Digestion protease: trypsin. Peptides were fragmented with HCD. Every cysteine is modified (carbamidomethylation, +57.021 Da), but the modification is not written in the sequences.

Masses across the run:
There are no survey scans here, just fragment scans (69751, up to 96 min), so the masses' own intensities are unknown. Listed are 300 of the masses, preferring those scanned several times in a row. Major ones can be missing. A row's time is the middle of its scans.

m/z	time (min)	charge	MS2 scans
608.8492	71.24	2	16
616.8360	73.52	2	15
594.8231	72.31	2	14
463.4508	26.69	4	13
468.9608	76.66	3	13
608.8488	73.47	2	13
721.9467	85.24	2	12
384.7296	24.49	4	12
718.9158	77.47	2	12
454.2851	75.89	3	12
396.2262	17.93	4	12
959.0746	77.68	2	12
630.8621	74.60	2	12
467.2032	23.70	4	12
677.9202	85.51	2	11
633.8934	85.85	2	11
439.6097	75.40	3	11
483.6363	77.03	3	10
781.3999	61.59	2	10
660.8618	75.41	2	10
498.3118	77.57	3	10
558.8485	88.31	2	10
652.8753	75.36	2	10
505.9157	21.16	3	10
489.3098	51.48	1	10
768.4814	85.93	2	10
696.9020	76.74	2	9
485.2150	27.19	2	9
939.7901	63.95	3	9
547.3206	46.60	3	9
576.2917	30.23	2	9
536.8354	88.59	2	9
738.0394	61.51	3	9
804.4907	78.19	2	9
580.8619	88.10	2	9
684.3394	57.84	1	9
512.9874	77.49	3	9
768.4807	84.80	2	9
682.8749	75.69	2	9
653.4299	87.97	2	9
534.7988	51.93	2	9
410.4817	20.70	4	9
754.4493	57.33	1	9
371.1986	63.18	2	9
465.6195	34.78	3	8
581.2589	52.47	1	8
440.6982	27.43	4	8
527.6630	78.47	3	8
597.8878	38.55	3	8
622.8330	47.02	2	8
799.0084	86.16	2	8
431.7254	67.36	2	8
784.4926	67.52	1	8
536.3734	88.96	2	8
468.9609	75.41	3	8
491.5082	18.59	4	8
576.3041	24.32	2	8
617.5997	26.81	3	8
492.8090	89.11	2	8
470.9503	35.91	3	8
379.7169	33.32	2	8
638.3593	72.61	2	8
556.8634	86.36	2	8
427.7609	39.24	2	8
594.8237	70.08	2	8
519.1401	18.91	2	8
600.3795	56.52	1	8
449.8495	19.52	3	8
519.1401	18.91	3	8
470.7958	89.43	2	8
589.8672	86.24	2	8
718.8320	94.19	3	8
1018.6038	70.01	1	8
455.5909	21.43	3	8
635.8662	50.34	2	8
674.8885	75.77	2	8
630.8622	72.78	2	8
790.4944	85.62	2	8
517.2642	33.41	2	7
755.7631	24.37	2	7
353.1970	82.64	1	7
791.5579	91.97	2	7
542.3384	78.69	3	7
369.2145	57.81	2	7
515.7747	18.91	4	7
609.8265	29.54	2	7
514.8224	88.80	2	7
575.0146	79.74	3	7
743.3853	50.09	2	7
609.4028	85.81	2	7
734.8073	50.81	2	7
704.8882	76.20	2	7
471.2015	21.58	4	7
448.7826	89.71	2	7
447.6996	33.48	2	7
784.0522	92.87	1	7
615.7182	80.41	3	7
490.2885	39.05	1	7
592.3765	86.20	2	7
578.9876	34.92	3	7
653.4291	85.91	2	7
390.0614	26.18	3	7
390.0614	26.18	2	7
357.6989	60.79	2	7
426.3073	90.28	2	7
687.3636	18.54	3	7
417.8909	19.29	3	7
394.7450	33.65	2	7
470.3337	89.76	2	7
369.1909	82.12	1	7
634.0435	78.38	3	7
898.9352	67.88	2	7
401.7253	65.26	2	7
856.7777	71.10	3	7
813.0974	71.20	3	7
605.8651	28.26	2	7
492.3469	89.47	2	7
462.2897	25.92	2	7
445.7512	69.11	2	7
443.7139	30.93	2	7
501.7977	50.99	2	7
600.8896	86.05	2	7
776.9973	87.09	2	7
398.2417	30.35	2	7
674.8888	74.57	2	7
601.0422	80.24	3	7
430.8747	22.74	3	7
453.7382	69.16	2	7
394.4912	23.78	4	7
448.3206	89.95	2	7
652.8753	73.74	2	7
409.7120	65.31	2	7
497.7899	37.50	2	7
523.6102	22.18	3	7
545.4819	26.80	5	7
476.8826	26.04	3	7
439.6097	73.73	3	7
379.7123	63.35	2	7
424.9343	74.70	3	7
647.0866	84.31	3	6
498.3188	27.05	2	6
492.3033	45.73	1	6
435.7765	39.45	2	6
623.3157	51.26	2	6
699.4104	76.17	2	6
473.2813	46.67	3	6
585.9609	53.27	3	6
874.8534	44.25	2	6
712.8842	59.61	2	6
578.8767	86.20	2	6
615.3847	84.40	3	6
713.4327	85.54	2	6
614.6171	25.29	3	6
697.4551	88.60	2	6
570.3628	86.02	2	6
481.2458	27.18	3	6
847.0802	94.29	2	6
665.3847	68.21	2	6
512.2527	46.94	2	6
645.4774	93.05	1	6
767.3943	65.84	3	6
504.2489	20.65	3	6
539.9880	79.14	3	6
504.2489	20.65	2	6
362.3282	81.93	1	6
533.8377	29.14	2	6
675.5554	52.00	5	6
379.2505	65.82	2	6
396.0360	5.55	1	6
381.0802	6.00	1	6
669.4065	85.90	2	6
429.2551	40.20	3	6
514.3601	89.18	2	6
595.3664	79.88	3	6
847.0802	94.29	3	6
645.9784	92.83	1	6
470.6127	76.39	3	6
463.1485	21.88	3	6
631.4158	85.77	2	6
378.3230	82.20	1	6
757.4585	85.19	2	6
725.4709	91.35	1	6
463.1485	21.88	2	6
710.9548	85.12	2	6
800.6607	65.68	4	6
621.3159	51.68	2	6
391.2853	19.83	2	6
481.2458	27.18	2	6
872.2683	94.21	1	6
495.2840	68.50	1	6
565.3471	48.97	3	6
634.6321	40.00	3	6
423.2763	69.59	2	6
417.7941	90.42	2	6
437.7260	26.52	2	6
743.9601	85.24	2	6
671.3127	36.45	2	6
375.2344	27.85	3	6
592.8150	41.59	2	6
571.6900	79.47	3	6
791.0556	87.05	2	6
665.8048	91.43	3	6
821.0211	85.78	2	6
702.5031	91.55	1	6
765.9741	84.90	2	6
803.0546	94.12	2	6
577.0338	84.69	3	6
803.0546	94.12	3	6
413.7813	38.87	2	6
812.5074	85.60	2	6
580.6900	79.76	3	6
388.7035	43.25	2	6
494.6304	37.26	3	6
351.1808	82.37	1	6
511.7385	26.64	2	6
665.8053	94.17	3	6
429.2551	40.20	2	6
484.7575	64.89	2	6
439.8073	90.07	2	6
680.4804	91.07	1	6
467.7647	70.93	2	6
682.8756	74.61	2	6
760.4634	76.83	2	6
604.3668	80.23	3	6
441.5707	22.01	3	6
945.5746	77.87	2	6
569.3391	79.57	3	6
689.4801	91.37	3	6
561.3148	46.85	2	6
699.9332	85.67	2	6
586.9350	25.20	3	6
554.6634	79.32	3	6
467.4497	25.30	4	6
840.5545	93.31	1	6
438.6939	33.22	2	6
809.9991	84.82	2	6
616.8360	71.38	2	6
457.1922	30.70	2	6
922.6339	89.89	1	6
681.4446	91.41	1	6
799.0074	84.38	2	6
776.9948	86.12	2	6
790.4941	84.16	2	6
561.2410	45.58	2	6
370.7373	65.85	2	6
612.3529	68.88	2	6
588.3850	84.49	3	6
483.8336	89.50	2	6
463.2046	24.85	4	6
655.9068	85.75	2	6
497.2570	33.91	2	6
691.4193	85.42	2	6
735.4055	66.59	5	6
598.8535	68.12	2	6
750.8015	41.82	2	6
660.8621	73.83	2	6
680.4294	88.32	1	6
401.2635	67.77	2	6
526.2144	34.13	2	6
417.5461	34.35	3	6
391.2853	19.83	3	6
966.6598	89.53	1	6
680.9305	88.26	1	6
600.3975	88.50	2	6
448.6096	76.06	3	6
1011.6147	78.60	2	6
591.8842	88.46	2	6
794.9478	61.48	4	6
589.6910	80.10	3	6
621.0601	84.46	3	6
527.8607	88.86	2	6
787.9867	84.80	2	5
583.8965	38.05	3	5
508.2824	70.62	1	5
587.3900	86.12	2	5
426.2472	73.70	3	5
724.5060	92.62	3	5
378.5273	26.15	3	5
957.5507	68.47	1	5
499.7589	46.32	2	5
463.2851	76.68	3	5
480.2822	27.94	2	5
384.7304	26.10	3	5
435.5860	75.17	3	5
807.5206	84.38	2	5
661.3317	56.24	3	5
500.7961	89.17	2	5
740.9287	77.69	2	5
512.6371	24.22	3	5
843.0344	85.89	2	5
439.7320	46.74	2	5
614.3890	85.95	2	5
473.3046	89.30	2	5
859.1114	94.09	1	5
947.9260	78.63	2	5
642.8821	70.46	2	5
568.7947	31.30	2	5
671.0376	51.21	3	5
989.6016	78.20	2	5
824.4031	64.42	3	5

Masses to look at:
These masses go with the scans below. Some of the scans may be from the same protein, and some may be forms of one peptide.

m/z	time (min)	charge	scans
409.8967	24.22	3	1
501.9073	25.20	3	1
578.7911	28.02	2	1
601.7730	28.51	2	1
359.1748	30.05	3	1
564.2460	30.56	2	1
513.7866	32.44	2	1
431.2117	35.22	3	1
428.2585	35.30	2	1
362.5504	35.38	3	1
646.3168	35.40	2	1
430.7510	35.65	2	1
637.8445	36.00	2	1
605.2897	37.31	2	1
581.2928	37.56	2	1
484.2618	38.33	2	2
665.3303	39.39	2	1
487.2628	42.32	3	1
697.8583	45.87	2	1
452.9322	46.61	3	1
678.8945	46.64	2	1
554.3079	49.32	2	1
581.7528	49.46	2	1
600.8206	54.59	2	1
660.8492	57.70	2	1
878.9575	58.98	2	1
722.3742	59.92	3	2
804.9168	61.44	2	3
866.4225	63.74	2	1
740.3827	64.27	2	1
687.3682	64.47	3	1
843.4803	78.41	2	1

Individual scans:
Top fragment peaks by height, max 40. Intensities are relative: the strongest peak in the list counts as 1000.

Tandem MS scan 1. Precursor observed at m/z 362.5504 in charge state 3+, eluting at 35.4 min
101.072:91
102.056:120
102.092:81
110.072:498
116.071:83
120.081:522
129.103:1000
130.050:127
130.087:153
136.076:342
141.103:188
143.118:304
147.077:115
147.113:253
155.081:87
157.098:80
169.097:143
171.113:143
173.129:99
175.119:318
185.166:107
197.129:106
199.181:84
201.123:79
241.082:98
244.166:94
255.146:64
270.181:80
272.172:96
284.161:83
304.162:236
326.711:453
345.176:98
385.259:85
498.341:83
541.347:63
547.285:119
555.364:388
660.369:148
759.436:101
Explained peaks: y1 +R at 175.119, y2 +E at 304.162, y4 +KD at 547.285, y5 +L at 660.369, y6 +V at 759.436, b2 +GV at 157.098, a2 at 129.103, int(VGI) at 270.181, imm. E at 102.056
Rank 1: GVGIVLKDER
ID confidence: very high
Close rivals: nothing close

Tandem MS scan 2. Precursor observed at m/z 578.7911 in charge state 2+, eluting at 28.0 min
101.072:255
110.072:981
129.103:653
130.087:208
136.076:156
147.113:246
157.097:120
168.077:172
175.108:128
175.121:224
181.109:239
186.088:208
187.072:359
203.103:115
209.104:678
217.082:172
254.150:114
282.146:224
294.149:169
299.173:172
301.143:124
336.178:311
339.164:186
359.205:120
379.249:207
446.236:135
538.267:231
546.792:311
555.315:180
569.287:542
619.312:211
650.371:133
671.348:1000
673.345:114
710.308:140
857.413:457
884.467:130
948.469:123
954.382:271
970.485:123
Explained peaks: y1 +K at 147.113, y2 +M[Oxidation] at 294.149, y5 +PEV at 619.312, y8 +SEI at 948.469, b2 +HA at 209.104, b5 +SEI at 538.267, y1-H2O at 129.103, y1-NH3 at 130.087, y5-CH4SO at 555.315, a2 at 181.109, parent-CH4SO²⁺ at 546.792, imm. H at 110.072
Rank 1: HASEIPEVM[Oxidation]K
ID confidence: high
Close rivals: nothing close

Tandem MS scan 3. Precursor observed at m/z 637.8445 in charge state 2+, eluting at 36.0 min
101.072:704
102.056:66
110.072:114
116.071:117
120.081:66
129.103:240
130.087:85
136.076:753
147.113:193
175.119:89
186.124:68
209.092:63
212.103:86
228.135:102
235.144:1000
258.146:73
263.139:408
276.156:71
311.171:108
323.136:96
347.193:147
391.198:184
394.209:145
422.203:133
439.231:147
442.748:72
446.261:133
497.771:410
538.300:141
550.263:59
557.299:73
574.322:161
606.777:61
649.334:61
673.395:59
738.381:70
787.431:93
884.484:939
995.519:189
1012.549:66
Explained peaks: y1 +K at 147.113, y2 +E at 276.156, y3 +A at 347.193, y4 +V at 446.261, y5 +Q at 574.322, y6 +V at 673.395, y7 +N at 787.431, y8 +P at 884.484, y8²⁺ at 442.748, y9 +Q at 1012.549, b2 +YV at 263.139, b3 +Q at 391.198, y1-H2O at 129.103, y1-NH3 at 130.087, y2-H2O at 258.146, y5-NH3 at 557.299, y9-NH3 at 995.519, y9-H2O²⁺ at 497.771, a2 at 235.144, int(PN) at 212.103, int(VQ) at 228.135, int(PNV) at 311.171, int(VQPN) at 439.231, int(PNVQV) at 538.300, imm. Q at 101.072, imm. E at 102.056, imm. Y at 136.076
Rank 1: YVQPNVQVAEK
ID confidence: very high
Close rivals: nothing close

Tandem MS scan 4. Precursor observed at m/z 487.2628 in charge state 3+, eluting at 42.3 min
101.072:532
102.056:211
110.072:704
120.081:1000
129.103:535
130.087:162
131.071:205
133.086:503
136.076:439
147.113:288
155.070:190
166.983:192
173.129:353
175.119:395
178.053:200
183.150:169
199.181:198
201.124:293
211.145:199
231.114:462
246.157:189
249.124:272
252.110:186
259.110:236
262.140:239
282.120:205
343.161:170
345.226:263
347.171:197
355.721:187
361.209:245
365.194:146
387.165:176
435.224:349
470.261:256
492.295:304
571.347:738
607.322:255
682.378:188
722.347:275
Explained peaks: y1 +R at 175.119, y2 +A at 246.157, y3 +V at 345.226, y4 +F at 492.295, y5 +D at 607.322, y6 +D at 722.347, imm. Q at 101.072, imm. F at 120.081
Rank 1: DKRPQLDDFVAR
ID confidence: very high
Close rivals: nothing close

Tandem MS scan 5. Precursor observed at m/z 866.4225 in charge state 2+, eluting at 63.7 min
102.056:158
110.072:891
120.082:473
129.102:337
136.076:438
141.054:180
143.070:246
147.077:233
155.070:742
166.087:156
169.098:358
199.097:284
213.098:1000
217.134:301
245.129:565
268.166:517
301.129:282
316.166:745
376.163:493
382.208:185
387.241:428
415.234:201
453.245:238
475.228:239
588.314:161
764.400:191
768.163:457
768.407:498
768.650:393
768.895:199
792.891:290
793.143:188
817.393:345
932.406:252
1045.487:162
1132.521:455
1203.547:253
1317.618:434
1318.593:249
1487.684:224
Explained peaks: y2 +HG at 213.098, y3 +Y at 376.163, y4 +V at 475.228, y5 +I at 588.314, y8 +GGD at 817.393, y9 +D at 932.406, y10 +I at 1045.487, y11 +S at 1132.521, y12 +A at 1203.547, y13 +N at 1317.618, y15 +AV at 1487.684, y16²⁺ +P at 792.891, b2 +FP at 245.129, b3 +A at 316.166, b4 +V at 415.234, a2 at 217.134, a4 at 387.241, int(PA) at 169.098, int(PAV) at 268.166, int(YH) at 301.129, int(PAVN) at 382.208, int(PAVNA) at 453.245, imm. H at 110.072, imm. F at 120.082, imm. Y at 136.076
Rank 1: FPAVNASIDGGDIVYHG
ID confidence: very high
Close rivals: nothing close

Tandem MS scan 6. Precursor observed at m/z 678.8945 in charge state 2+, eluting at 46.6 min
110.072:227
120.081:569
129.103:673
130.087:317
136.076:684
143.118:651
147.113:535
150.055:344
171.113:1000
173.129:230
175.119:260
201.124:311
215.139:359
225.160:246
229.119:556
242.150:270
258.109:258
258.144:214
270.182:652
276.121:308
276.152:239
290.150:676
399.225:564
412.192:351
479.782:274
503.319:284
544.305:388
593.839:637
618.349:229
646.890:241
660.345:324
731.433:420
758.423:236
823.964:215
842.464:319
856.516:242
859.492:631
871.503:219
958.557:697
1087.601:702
Explained peaks: y1 +K at 147.113, y2 +E at 276.152, y4 +KV at 503.319, y5 +D at 618.349, y6 +L at 731.433, y7 +Q at 859.492, y8 +V at 958.557, y8²⁺ at 479.782, y9 +E at 1087.601, y9²⁺ at 544.305, y10²⁺ +V at 593.839, b2 +GL at 171.113, b3 +V at 270.182, b4 +E at 399.225, y1-H2O at 129.103, y1-NH3 at 130.087, y2-H2O at 258.144, y7-NH3 at 842.464, a2 at 143.118, int(VE-CO) at 201.124, int(VE) at 229.119, int(QL) at 242.150
Rank 1: GLVEVQLDKVEK
ID confidence: very high
Close rivals: nothing close

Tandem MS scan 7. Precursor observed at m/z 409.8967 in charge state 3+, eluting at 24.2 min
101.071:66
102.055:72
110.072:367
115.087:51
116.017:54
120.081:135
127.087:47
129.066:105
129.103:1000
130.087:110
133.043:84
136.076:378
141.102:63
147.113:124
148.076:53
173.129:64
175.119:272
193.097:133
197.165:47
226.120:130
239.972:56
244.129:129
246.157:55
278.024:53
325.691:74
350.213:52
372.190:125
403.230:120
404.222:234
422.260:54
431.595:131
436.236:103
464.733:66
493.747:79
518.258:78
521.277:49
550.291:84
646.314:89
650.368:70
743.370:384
Explained peaks: y1 +R at 175.119, y3 +LD at 403.230, y4 +D at 518.258, y6 +GA at 646.314, y7 +P at 743.370, y7²⁺ at 372.190, y8²⁺ +K at 436.236, y9²⁺ +D at 493.747, y10²⁺ +I at 550.291, parent-NH3³⁺ at 404.222, int(PGA) at 226.120
Rank 1: KIDKPGADLDR
ID confidence: very high
Close rivals: nothing close

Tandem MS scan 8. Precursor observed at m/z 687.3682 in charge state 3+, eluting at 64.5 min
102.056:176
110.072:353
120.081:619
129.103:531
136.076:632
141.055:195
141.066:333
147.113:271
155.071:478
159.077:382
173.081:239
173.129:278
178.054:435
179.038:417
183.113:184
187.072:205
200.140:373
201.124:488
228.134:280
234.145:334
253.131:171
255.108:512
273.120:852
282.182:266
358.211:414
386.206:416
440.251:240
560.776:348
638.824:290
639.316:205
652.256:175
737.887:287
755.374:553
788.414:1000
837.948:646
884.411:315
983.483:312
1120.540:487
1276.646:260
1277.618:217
Explained peaks: y1 +K at 147.113, y2 +S at 234.145, y7 at 755.374, y8 +E at 884.411, y9 +V at 983.483, y10 +H at 1120.540, y10²⁺ at 560.776, y12 +GV at 1276.646, y12²⁺ at 638.824, y14²⁺ +VV at 737.887, y15²⁺ +T at 788.414, y16²⁺ +V at 837.948, b2 +GT at 159.077, b3 +N at 273.120, b4 +L at 386.206, y1-H2O at 129.103, b2-H2O at 141.066, b3-H2O at 255.108, a4 at 358.211, int(VT-CO) at 173.129, int(VT-H2O) at 183.113, int(NL-CO) at 200.140, int(VT) at 201.124, int(NL) at 228.134, imm. E at 102.056, imm. H at 110.072, imm. F at 120.081, imm. Y at 136.076
Rank 1: GTNLVTVVGVHVEPFGGYSK
ID confidence: very high
Close rivals: nothing close

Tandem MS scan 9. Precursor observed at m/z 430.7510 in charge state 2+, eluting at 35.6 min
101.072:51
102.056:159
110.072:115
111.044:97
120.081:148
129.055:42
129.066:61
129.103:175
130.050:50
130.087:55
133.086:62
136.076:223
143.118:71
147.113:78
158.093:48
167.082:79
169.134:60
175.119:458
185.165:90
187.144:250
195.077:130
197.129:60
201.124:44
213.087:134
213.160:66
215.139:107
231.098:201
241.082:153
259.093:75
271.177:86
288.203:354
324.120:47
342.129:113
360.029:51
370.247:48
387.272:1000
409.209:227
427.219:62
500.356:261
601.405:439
Explained peaks: y1 +R at 175.119, y2 +I at 288.203, y3 +V at 387.272, y4 +I at 500.356, y5 +T at 601.405, b2 +EE at 259.093, y1-NH3 at 158.093, y2-NH3 at 271.177, y3-NH3 at 370.247, b2-H2O at 241.082, b3-H2O at 342.129, a1 at 102.056, a2 at 231.098, int(IV-CO) at 185.165, int(TI-CO) at 187.144, int(TI-H2O) at 197.129, int(IV) at 213.160, int(TI) at 215.139
Rank 1: EETIVIR picked at isotope +1
ID confidence: very high
Close rivals: nothing close

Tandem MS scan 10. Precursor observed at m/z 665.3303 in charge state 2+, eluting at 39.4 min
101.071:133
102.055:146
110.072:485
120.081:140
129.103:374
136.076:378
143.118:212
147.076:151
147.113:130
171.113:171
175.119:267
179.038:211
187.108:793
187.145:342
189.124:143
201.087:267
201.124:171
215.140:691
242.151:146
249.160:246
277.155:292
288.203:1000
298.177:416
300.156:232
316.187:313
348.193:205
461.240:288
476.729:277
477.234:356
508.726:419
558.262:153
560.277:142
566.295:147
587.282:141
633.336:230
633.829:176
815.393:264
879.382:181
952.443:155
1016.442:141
Explained peaks: y1 +R at 175.119, y7 at 879.382, y8 +H at 1016.442, y8²⁺ at 508.726, y9²⁺ +V at 558.262, b2 +TL at 215.140, b5 +VHD at 566.295, y7-CH4SO at 815.393, y8-CH4SO at 952.443, y8-CH4SO²⁺ at 476.729, a2 at 187.145, int(DAL) at 300.156, imm. E at 102.055, imm. H at 110.072
Rank 1: TLVHDALEEM[Oxidation]R
ID confidence: very high
Close rivals: nothing close

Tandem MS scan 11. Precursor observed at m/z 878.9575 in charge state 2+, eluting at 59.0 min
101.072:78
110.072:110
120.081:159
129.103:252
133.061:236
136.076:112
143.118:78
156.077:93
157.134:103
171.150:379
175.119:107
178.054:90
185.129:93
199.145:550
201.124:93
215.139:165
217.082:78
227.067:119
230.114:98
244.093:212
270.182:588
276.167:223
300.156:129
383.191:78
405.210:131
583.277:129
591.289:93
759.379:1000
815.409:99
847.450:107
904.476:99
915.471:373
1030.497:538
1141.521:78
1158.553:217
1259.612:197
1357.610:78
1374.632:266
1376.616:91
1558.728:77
Explained peaks: y1 +R at 175.119, y2 +T at 276.167, y3 +E at 405.210, y4 +W at 591.289, y6 +PA at 759.379, y8 +GV at 915.471, y9 +N[Deamidated] at 1030.497, y10 +Q at 1158.553, y11 +T at 1259.612, y12 +D at 1374.632, b2 +VV at 199.145, b3 +A at 270.182, y10-NH3 at 1141.521, y12-NH3 at 1357.610, a2 at 171.150, int(AL-CO) at 157.134, int(AL) at 185.129, int(DT) at 217.082, int(TQ) at 230.114, int(QN[Deamidated]) at 244.093, int(ALD) at 300.156, imm. Q at 101.072
Rank 1: VVALDTQN[Deamidated]GVPAWETR
ID confidence: very high
Close rivals: nothing close

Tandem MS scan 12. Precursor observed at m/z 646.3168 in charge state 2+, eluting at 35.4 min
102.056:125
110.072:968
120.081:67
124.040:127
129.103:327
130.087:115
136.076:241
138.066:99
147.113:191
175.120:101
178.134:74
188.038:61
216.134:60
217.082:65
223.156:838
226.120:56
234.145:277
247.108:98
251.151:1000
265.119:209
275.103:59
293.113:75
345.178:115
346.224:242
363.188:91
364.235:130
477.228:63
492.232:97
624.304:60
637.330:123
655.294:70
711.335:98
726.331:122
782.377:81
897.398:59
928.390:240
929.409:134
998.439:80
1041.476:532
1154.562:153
Explained peaks: y1 +K at 147.113, y2 +S at 234.145, y3 +E at 363.188, y4 +E at 492.232, y5 +Y at 655.294, y6 +A at 726.331, y8 +SD at 928.390, y9 +I at 1041.476, y10 +L at 1154.562, b2 +HL at 251.151, b3 +I at 364.235, b6 +SDA at 637.330, y1-H2O at 129.103, y1-NH3 at 130.087, y2-H2O at 216.134, y3-H2O at 345.178, b3-H2O at 346.224, a2 at 223.156, int(ES) at 217.082, int(YE-CO) at 265.119, int(YE-H2O) at 275.103, int(YE) at 293.113, imm. E at 102.056, imm. H at 110.072, imm. Y at 136.076
Rank 1: HLISDAYEESK
ID confidence: very high
Close rivals: nothing close

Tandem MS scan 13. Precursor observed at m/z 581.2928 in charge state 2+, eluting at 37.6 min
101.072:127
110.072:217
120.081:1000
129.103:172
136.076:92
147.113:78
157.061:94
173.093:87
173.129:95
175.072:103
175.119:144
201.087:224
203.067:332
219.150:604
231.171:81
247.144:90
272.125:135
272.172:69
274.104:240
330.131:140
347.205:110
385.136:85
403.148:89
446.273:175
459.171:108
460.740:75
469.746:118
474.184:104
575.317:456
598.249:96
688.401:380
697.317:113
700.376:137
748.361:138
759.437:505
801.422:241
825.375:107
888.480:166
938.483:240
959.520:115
Explained peaks: y1 +R at 175.119, y3 +AT at 347.205, y4 +V at 446.273, y5 +E at 575.317, y6 +I at 688.401, y7 +A at 759.437, y8 +E at 888.480, y9 +A at 959.520, b2 +SD at 203.067, b3 +A at 274.104, b4 +E at 403.148, b5 +A at 474.184, b4-H2O at 385.136, a2 at 175.072, int(AEA) at 272.125
Rank 1: SDAEAIEVATR
ID confidence: very high
Close rivals: nothing close

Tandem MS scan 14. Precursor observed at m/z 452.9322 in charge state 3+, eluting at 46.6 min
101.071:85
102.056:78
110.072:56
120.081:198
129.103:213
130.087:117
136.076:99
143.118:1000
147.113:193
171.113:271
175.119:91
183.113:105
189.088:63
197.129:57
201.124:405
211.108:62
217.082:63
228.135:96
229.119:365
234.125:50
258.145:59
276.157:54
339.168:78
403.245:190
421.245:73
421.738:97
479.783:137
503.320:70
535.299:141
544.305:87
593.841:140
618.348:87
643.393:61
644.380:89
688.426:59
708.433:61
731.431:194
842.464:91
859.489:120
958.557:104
Same neutral mass as scan 6, at another charge and at about the same time. Recurring here: scan 6's y4, y5, y6, y7, y8, y8²⁺, y9²⁺ and y10²⁺.
Explained peaks: y1 +K at 147.113, y2 +E at 276.157, y4 +KV at 503.320, y5 +D at 618.348, y6 +L at 731.431, y7 +Q at 859.489, y8 +V at 958.557, y8²⁺ at 479.783, y9²⁺ +E at 544.305, y10²⁺ +V at 593.841, b2 +GL at 171.113, y1-H2O at 129.103, y1-NH3 at 130.087, y2-H2O at 258.145, y7-NH3 at 842.464, y7-H2O²⁺ at 421.245, y7-NH3²⁺ at 421.738, y9-H2O²⁺ at 535.299, a2 at 143.118, int(VE-CO) at 201.124, int(VE-H2O) at 211.108, int(VQ) at 228.135, int(VE) at 229.119, imm. Q at 101.071, imm. E at 102.056
Rank 1: GLVEVQLDKVEK
ID confidence: very high
Close rivals: nothing close

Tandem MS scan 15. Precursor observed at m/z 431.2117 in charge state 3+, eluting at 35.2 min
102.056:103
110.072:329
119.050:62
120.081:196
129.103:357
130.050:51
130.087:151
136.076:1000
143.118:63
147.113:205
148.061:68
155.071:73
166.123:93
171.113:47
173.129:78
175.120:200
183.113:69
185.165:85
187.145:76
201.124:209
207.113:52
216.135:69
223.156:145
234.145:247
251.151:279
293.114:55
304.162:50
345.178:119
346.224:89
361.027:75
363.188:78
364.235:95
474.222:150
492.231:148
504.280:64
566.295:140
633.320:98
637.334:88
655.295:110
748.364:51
Same neutral mass as scan 12, in a different charge state and at about the same time. The peaks in common include that scan's b2, b3, b6, y1, y2, y3, y4 and y5.
Explained peaks: y1 +K at 147.113, y2 +S at 234.145, y3 +E at 363.188, y4 +E at 492.231, y5 +Y at 655.295, b2 +HL at 251.151, b3 +I at 364.235, b5 +SD at 566.295, b6 +A at 637.334, y1-H2O at 129.103, y1-NH3 at 130.087, y2-H2O at 216.135, y3-H2O at 345.178, y4-H2O at 474.222, b3-H2O at 346.224, a2 at 223.156, int(IS-CO) at 173.129, int(IS-H2O) at 183.113, int(IS) at 201.124, int(YE) at 293.114, imm. E at 102.056, imm. H at 110.072, imm. Y at 136.076
Rank 1: HLISDAYEESK
ID confidence: very high
Close rivals: nothing close

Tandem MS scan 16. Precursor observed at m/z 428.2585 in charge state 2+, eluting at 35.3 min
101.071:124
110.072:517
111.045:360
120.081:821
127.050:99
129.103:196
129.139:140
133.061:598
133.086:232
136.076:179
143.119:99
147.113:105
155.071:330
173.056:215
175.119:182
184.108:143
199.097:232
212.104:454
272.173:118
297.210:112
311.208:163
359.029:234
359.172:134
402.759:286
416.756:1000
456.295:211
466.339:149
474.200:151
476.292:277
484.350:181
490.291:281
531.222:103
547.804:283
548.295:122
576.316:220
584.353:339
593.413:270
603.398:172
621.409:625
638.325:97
Explained peaks: y1 +R at 175.119, y2 +P at 272.173, y4 +AL at 456.295, y5 +Q at 584.353, imm. Q at 101.071
Rank 1: TGIQALPR
ID confidence: high
Close rivals: nothing close

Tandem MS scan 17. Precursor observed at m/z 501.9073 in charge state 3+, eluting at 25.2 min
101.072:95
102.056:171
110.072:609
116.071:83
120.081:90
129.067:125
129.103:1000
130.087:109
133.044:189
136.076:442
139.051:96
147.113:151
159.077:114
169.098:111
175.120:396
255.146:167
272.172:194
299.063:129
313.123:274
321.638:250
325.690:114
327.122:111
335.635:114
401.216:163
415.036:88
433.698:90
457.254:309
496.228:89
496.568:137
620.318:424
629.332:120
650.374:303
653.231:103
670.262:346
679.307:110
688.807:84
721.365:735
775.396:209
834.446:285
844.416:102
Explained peaks: y1 +R at 175.120, y2 +P at 272.172, y4 +GQ at 457.254, y5 +Y at 620.318, y6 +T at 721.365, y7 +L at 834.446, b5 at 670.262, b5²⁺ at 335.635, y2-NH3 at 255.146, y11-H2O²⁺ at 679.307, b5-NH3 at 653.231, b5-NH3²⁺ at 327.122, b7-H2O²⁺ at 433.698, parent-NH3³⁺ at 496.228, imm. Q at 101.072, imm. E at 102.056, imm. H at 110.072, imm. C(cam) at 133.044, imm. Y at 136.076
Rank 1: KEDCHLTYGQPR
ID confidence: very high
Close rivals: nothing close

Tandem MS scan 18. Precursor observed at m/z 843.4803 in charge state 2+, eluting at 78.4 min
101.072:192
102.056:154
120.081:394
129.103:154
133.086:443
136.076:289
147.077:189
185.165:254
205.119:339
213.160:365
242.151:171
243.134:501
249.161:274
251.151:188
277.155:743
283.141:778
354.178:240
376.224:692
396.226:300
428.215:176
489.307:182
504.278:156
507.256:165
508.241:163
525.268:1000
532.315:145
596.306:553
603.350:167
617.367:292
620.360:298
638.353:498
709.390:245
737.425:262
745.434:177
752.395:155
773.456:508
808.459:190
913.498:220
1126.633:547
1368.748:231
Explained peaks: y2 +VS at 205.119, y9 at 913.498, b2 +YL at 277.155, b3 +V at 376.224, b4 +L at 489.307, b5 +Q at 617.367, b7 +GV at 773.456, b11 at 1126.633, b13 +LE at 1368.748, a2 at 249.161, int(PGQ) at 283.141, int(APGQ) at 354.178, int(PGQL) at 396.226, int(GQLE) at 428.215, int(PGQLE) at 525.268, int(PGQLEL) at 638.353, imm. Q at 101.072, imm. E at 102.056, imm. Y at 136.076
Rank 1: YLVLQGVAPGQLELVS
ID confidence: very high
Close rivals: nothing close

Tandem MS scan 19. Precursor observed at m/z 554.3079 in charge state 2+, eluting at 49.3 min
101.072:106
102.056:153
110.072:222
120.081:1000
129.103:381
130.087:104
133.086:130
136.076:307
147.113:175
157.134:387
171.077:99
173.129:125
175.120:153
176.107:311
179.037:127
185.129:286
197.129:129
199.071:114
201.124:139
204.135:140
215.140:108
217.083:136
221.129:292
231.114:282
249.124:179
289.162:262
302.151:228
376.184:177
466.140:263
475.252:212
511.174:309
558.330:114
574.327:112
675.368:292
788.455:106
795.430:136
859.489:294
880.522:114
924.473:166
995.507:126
Explained peaks: y1 +K at 147.113, y2 +G at 204.135, y4 +GD at 376.184, y5 +V at 475.252, y6 +V at 574.327, y7 +T at 675.368, y8 +L at 788.455, y9 +A at 859.489, b2 +FT at 249.124, y1-H2O at 129.103, y1-NH3 at 130.087, b2-H2O at 231.114, b3-H2O at 302.151, a2 at 221.129, int(AL-CO) at 157.134, int(TV-CO) at 173.129, int(AL) at 185.129, int(LT-H2O) at 197.129, int(TV) at 201.124, int(LT) at 215.140, imm. F at 120.081
Rank 1: FTALTVVGDGK
ID confidence: very high
Close rivals: nothing close

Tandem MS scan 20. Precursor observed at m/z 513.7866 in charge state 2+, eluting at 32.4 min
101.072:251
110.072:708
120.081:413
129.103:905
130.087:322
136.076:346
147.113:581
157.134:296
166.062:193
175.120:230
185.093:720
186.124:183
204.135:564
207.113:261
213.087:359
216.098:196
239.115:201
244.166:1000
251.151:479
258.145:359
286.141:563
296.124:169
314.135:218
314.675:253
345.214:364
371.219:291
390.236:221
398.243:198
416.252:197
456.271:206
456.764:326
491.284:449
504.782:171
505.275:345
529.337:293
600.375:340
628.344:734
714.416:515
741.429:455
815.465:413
Explained peaks: y1 +K at 147.113, y2 +G at 204.135, y4 +SV at 390.236, y5 +T at 491.284, y6 +H at 628.344, y6²⁺ at 314.675, y7 +I at 741.429, y7²⁺ at 371.219, y9²⁺ +GI at 456.271, b3 +N[Deamidated]GI at 286.141, y1-H2O at 129.103, y1-NH3 at 130.087, y2-H2O at 186.124, a3 at 258.145, parent-H2O²⁺ at 504.782, parent-NH3²⁺ at 505.275, int(HT) at 239.115, int(IH) at 251.151, imm. H at 110.072
Rank 1: N[Deamidated]GIIHTSVGK
ID confidence: very high
Close rivals: nothing close

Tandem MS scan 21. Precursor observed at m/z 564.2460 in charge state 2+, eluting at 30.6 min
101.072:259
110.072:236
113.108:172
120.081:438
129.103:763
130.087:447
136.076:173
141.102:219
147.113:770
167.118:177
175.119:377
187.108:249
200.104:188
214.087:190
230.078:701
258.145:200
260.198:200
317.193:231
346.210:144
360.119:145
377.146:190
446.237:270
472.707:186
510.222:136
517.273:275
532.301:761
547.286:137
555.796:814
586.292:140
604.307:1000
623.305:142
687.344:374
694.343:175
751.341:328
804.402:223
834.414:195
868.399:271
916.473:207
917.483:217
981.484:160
Explained peaks: y1 +R at 175.119, y3 +AA at 317.193, y4 +E at 446.237, y5 +A at 517.273, y6 +S at 604.307, y7 +M[Oxidation] at 751.341, b2 +DN at 230.078, b3 +F at 377.146, y6-H2O at 586.292, y7-CH4SO at 687.344, y8-CH4SO at 834.414, b3-NH3 at 360.119, imm. F at 120.081
Rank 1: DNFM[Oxidation]SAEAAR
ID confidence: very high
Close rivals: nothing close

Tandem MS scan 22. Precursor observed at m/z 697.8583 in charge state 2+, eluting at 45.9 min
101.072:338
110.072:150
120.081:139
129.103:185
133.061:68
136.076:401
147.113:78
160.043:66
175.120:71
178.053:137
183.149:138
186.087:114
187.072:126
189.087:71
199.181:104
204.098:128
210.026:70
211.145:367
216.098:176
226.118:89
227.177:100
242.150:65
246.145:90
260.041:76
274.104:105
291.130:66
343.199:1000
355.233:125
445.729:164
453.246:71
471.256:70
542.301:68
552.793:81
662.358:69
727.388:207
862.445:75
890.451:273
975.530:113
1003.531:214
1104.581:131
Explained peaks: y2 +QG at 204.098, y3 +S at 291.130, b5 at 542.301, b7 +AN at 727.388, b8 +Y at 890.451, b8²⁺ at 445.729, b9 +L at 1003.531, b10 +T at 1104.581, b10²⁺ at 552.793, y2-H2O at 186.087, y2-NH3 at 187.072, y3-NH3 at 274.104, imm. Q at 101.072, imm. Y at 136.076
Rank 1: RAQSVANYLTSQG
ID confidence: very high
Close rivals: nothing close

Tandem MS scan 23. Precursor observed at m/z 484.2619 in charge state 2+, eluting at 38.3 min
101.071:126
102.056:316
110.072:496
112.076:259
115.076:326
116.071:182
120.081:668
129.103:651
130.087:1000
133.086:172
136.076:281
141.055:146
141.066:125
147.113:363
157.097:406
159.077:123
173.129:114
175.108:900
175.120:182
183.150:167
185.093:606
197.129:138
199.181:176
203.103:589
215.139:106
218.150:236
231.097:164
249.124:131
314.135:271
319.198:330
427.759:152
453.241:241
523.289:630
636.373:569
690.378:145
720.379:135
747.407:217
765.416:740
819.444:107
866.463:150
Explained peaks: y1 +K at 147.113, y2 +A at 218.150, y3 +T at 319.198, y5 +GF at 523.289, y6 +L at 636.373, y7 +E at 765.416, y8 +T at 866.463, b2 +TT at 203.103, y1-H2O at 129.103, y1-NH3 at 130.087, y7-H2O at 747.407, b2-H2O at 185.093, b3-H2O at 314.135, a2 at 175.108, int(TE) at 231.097, int(FT) at 249.124, imm. E at 102.056, imm. F at 120.081
Rank 1: TTELGFTAK
ID confidence: very high
Close rivals: nothing close

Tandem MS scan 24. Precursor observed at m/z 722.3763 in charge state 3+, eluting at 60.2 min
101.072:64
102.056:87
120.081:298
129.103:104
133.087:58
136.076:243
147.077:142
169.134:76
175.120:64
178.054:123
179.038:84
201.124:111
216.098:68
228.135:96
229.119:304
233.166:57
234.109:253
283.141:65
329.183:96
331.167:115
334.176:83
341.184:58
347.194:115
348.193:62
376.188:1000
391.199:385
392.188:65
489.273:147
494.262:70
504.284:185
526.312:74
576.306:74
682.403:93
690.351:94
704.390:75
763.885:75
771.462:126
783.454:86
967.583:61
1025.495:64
Explained peaks: y1 +R at 175.120, y4 +TLH at 526.312, y6 +GV at 682.403, y7 +T at 783.454, imm. E at 102.056
Rank 1: APANWVLVN[Deamidated]GETETGVTLHR
ID confidence: moderate
Close rivals: APAN[Deamidated]WVLVNGETETGVTLHR, very low
The peaks do not settle the modification site.

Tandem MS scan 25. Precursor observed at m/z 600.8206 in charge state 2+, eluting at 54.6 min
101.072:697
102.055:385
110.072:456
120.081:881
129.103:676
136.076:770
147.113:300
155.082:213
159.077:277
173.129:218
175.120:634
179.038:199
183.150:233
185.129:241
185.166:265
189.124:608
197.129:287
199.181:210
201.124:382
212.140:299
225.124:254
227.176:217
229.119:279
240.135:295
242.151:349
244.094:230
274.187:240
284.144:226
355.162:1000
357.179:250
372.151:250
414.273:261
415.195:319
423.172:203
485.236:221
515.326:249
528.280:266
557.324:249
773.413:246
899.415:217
Explained peaks: y2 +LG at 189.124, b2 +SA at 159.077, b4 +QQ at 415.195, b5 +L at 528.280, imm. Q at 101.072, imm. E at 102.055
Rank 1: SAQQLNEQLLG
ID confidence: high
Close rivals: nothing close

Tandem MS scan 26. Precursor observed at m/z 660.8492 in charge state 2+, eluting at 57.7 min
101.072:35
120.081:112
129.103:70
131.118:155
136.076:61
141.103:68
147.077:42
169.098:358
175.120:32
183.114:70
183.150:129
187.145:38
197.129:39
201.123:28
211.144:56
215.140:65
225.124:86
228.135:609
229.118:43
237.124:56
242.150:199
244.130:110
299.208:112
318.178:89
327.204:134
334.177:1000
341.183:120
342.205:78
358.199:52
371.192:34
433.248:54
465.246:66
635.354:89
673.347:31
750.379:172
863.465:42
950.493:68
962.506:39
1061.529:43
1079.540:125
Explained peaks: y4 at 318.178, y5 +F at 465.246, y7 +GL at 635.354, y8 +N[Deamidated] at 750.379, y9 +L at 863.465, y10 +S at 950.493, y11 +E at 1079.540, b2 +LQ at 242.150, b3 +E at 371.192, y1-H2O at 129.103, y3-NH3 at 244.130, y11-H2O at 1061.529, b2-NH3 at 225.124, imm. Q at 101.072, imm. F at 120.081
Rank 1: LQESLN[Deamidated]GLFGGGK
ID confidence: very high
Close rivals: nothing close

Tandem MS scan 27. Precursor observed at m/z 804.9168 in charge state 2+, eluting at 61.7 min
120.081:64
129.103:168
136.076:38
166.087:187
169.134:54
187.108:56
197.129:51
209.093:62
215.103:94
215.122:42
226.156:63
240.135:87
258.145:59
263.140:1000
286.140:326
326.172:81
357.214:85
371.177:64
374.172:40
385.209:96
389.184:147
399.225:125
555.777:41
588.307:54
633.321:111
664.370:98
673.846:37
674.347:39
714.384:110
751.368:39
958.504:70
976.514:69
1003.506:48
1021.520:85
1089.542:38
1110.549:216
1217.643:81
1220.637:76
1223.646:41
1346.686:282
Explained peaks: y6 at 664.370, y10 at 1110.549, y10²⁺ at 555.777, b2 +VD at 215.103, b3 +A at 286.140, b4 +V at 385.209, y1-H2O at 129.103, a2 at 187.108, a3 at 258.145, a4 at 357.214, int(LPD) at 326.172, int(DAVL) at 399.225, imm. Y at 136.076
Rank 1: VDAVLPDYAPYVSAK picked at isotope +1
ID confidence: moderate
Close rivals: nothing close

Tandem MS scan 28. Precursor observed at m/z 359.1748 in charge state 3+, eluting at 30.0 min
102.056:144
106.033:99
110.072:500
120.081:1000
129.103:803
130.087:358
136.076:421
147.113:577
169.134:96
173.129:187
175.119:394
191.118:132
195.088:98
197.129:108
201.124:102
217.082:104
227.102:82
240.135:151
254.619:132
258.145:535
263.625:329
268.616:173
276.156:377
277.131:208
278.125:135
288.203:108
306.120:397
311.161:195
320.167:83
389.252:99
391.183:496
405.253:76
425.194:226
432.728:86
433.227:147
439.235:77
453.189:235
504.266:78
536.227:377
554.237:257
Explained peaks: y1 +K at 147.113, y2 +E at 276.156, y3 +D at 391.183, y4 +I at 504.266, y1-H2O at 129.103, y1-NH3 at 130.087, y2-H2O at 258.145, b3-H2O at 306.120, b4-H2O at 453.189, b4-H2O²⁺ at 227.102, b5-H2O at 554.237, a1 at 102.056, int(GH) at 195.088, imm. H at 110.072, imm. F at 120.081
Rank 1: EGHFTIDEK
ID confidence: very high
Close rivals: nothing close

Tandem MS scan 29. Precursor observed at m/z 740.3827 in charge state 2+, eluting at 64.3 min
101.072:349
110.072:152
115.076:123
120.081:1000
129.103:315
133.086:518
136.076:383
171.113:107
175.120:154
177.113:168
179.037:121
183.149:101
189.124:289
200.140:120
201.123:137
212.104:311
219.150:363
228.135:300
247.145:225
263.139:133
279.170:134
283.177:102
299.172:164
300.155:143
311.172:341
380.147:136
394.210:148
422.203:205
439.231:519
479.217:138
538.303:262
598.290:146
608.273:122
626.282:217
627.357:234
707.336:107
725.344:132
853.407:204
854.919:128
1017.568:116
Explained peaks: y2 +VA at 189.124, y6 at 627.357, b2 +VF at 247.145, b5 +TDY at 626.282, b6 +V at 725.344, b7 +Q at 853.407, y2-H2O at 171.113, y3-H2O at 299.172, y3-NH3 at 300.155, b5-H2O at 608.273, b6-H2O at 707.336, a2 at 219.150, a5 at 598.290, int(PNV) at 311.172, int(TDY) at 380.147, int(VQPN) at 439.231, int(TDYV) at 479.217, int(PNVQV) at 538.303, imm. Q at 101.072, imm. F at 120.081, imm. Y at 136.076
Rank 1: VFTDYVQPNVQVA
ID confidence: high
Close rivals: nothing close

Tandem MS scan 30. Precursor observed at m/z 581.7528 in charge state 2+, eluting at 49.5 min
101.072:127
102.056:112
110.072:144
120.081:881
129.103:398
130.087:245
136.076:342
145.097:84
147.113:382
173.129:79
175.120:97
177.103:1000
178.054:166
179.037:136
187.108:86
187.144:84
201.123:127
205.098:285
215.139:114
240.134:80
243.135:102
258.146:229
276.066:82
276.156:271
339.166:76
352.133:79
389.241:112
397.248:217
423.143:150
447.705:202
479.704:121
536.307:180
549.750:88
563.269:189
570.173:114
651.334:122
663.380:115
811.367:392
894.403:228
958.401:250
Explained peaks: y1 +K at 147.113, y2 +E at 276.156, y3 +I at 389.241, y4 +F at 536.307, y5 +D at 651.334, y6 +C at 811.367, y7 +M[Oxidation] at 958.401, y7²⁺ at 479.704, b2 +GF at 205.098, b3 +M[Oxidation] at 352.133, y1-H2O at 129.103, y1-NH3 at 130.087, y2-H2O at 258.146, y7-CH4SO at 894.403, y7-CH4SO²⁺ at 447.705, a2 at 177.103, parent-CH4SO²⁺ at 549.750, int(IE-CO) at 215.139, int(IE) at 243.135, int(CD) at 276.066, int(FM[Oxidation]CD) at 570.173, imm. E at 102.056, imm. F at 120.081
Rank 1: GFM[Oxidation]CDFIEK
ID confidence: very high
Close rivals: nothing close

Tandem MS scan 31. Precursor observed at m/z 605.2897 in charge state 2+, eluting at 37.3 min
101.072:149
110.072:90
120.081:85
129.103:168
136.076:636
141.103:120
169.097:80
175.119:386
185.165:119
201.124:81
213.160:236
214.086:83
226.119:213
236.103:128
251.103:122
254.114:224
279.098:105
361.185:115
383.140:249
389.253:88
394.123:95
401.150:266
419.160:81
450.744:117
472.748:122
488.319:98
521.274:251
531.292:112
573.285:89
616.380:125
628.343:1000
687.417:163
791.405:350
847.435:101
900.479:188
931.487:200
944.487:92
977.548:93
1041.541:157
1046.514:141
Explained peaks: y1 +R at 175.119, y3 +IT at 389.253, y4 +V at 488.319, y5 +Q at 616.380, y6 +A at 687.417, y8 +DE at 931.487, y9 +D at 1046.514, b2 +YD at 279.098, b3 +D at 394.123, a2 at 251.103, imm. Q at 101.072, imm. Y at 136.076
Rank 1: YDDEAQVITR
ID confidence: high
Close rivals: nothing close

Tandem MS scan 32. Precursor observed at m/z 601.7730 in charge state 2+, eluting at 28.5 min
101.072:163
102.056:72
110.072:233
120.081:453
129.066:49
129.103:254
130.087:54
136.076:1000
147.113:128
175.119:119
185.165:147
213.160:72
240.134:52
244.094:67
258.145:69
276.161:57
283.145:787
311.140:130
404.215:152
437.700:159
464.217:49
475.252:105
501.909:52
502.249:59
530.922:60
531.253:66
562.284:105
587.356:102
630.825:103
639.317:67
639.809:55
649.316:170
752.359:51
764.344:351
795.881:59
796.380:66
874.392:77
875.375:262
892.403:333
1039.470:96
Explained peaks: y1 +K at 147.113, y4 +GAE at 404.215, y5 +A at 475.252, y6 +S at 562.284, y7 +S at 649.316, y8 +D at 764.344, y9 +Q at 892.403, y10 +F at 1039.470, b2 +YF at 311.140, y1-H2O at 129.103, y1-NH3 at 130.087, y2-H2O at 258.145, y9-H2O at 874.392, y9-NH3 at 875.375, y9-H2O²⁺ at 437.700, a2 at 283.145, int(AG) at 129.066, int(QD) at 244.094, imm. Q at 101.072, imm. E at 102.056, imm. F at 120.081, imm. Y at 136.076
Rank 1: YFQDSSAGAEK
ID confidence: very high
Close rivals: nothing close

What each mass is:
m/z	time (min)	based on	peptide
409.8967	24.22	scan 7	KIDKPGADLDR
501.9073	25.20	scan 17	KEDCHLTYGQPR
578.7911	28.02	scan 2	HASEIPEVM[Oxidation]K
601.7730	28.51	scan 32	YFQDSSAGAEK
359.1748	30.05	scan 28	EGHFTIDEK
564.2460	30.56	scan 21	DNFM[Oxidation]SAEAAR
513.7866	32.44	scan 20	N[Deamidated]GIIHTSVGK
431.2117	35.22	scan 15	HLISDAYEESK
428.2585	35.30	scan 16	TGIQALPR
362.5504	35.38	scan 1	GVGIVLKDER
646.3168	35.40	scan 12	HLISDAYEESK
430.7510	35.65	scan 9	EETIVIR picked at isotope +1
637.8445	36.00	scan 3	YVQPNVQVAEK
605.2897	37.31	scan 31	YDDEAQVITR
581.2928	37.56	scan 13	SDAEAIEVATR
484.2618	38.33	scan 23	TTELGFTAK
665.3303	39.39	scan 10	TLVHDALEEM[Oxidation]R
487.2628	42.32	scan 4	DKRPQLDDFVAR
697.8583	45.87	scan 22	RAQSVANYLTSQG
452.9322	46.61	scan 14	GLVEVQLDKVEK
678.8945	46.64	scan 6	GLVEVQLDKVEK
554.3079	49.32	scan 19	FTALTVVGDGK
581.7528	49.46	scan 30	GFM[Oxidation]CDFIEK
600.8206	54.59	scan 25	SAQQLNEQLLG
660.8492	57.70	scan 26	LQESLN[Deamidated]GLFGGGK
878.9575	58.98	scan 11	VVALDTQN[Deamidated]GVPAWETR
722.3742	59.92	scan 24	APANWVLVN[Deamidated]GETETGVTLHR (uncertain)
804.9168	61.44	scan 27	VDAVLPDYAPYVSAK picked at isotope +1 (uncertain)
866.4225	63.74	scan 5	FPAVNASIDGGDIVYHG
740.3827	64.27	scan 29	VFTDYVQPNVQVA
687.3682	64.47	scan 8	GTNLVTVVGVHVEPFGGYSK
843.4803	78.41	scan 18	YLVLQGVAPGQLELVS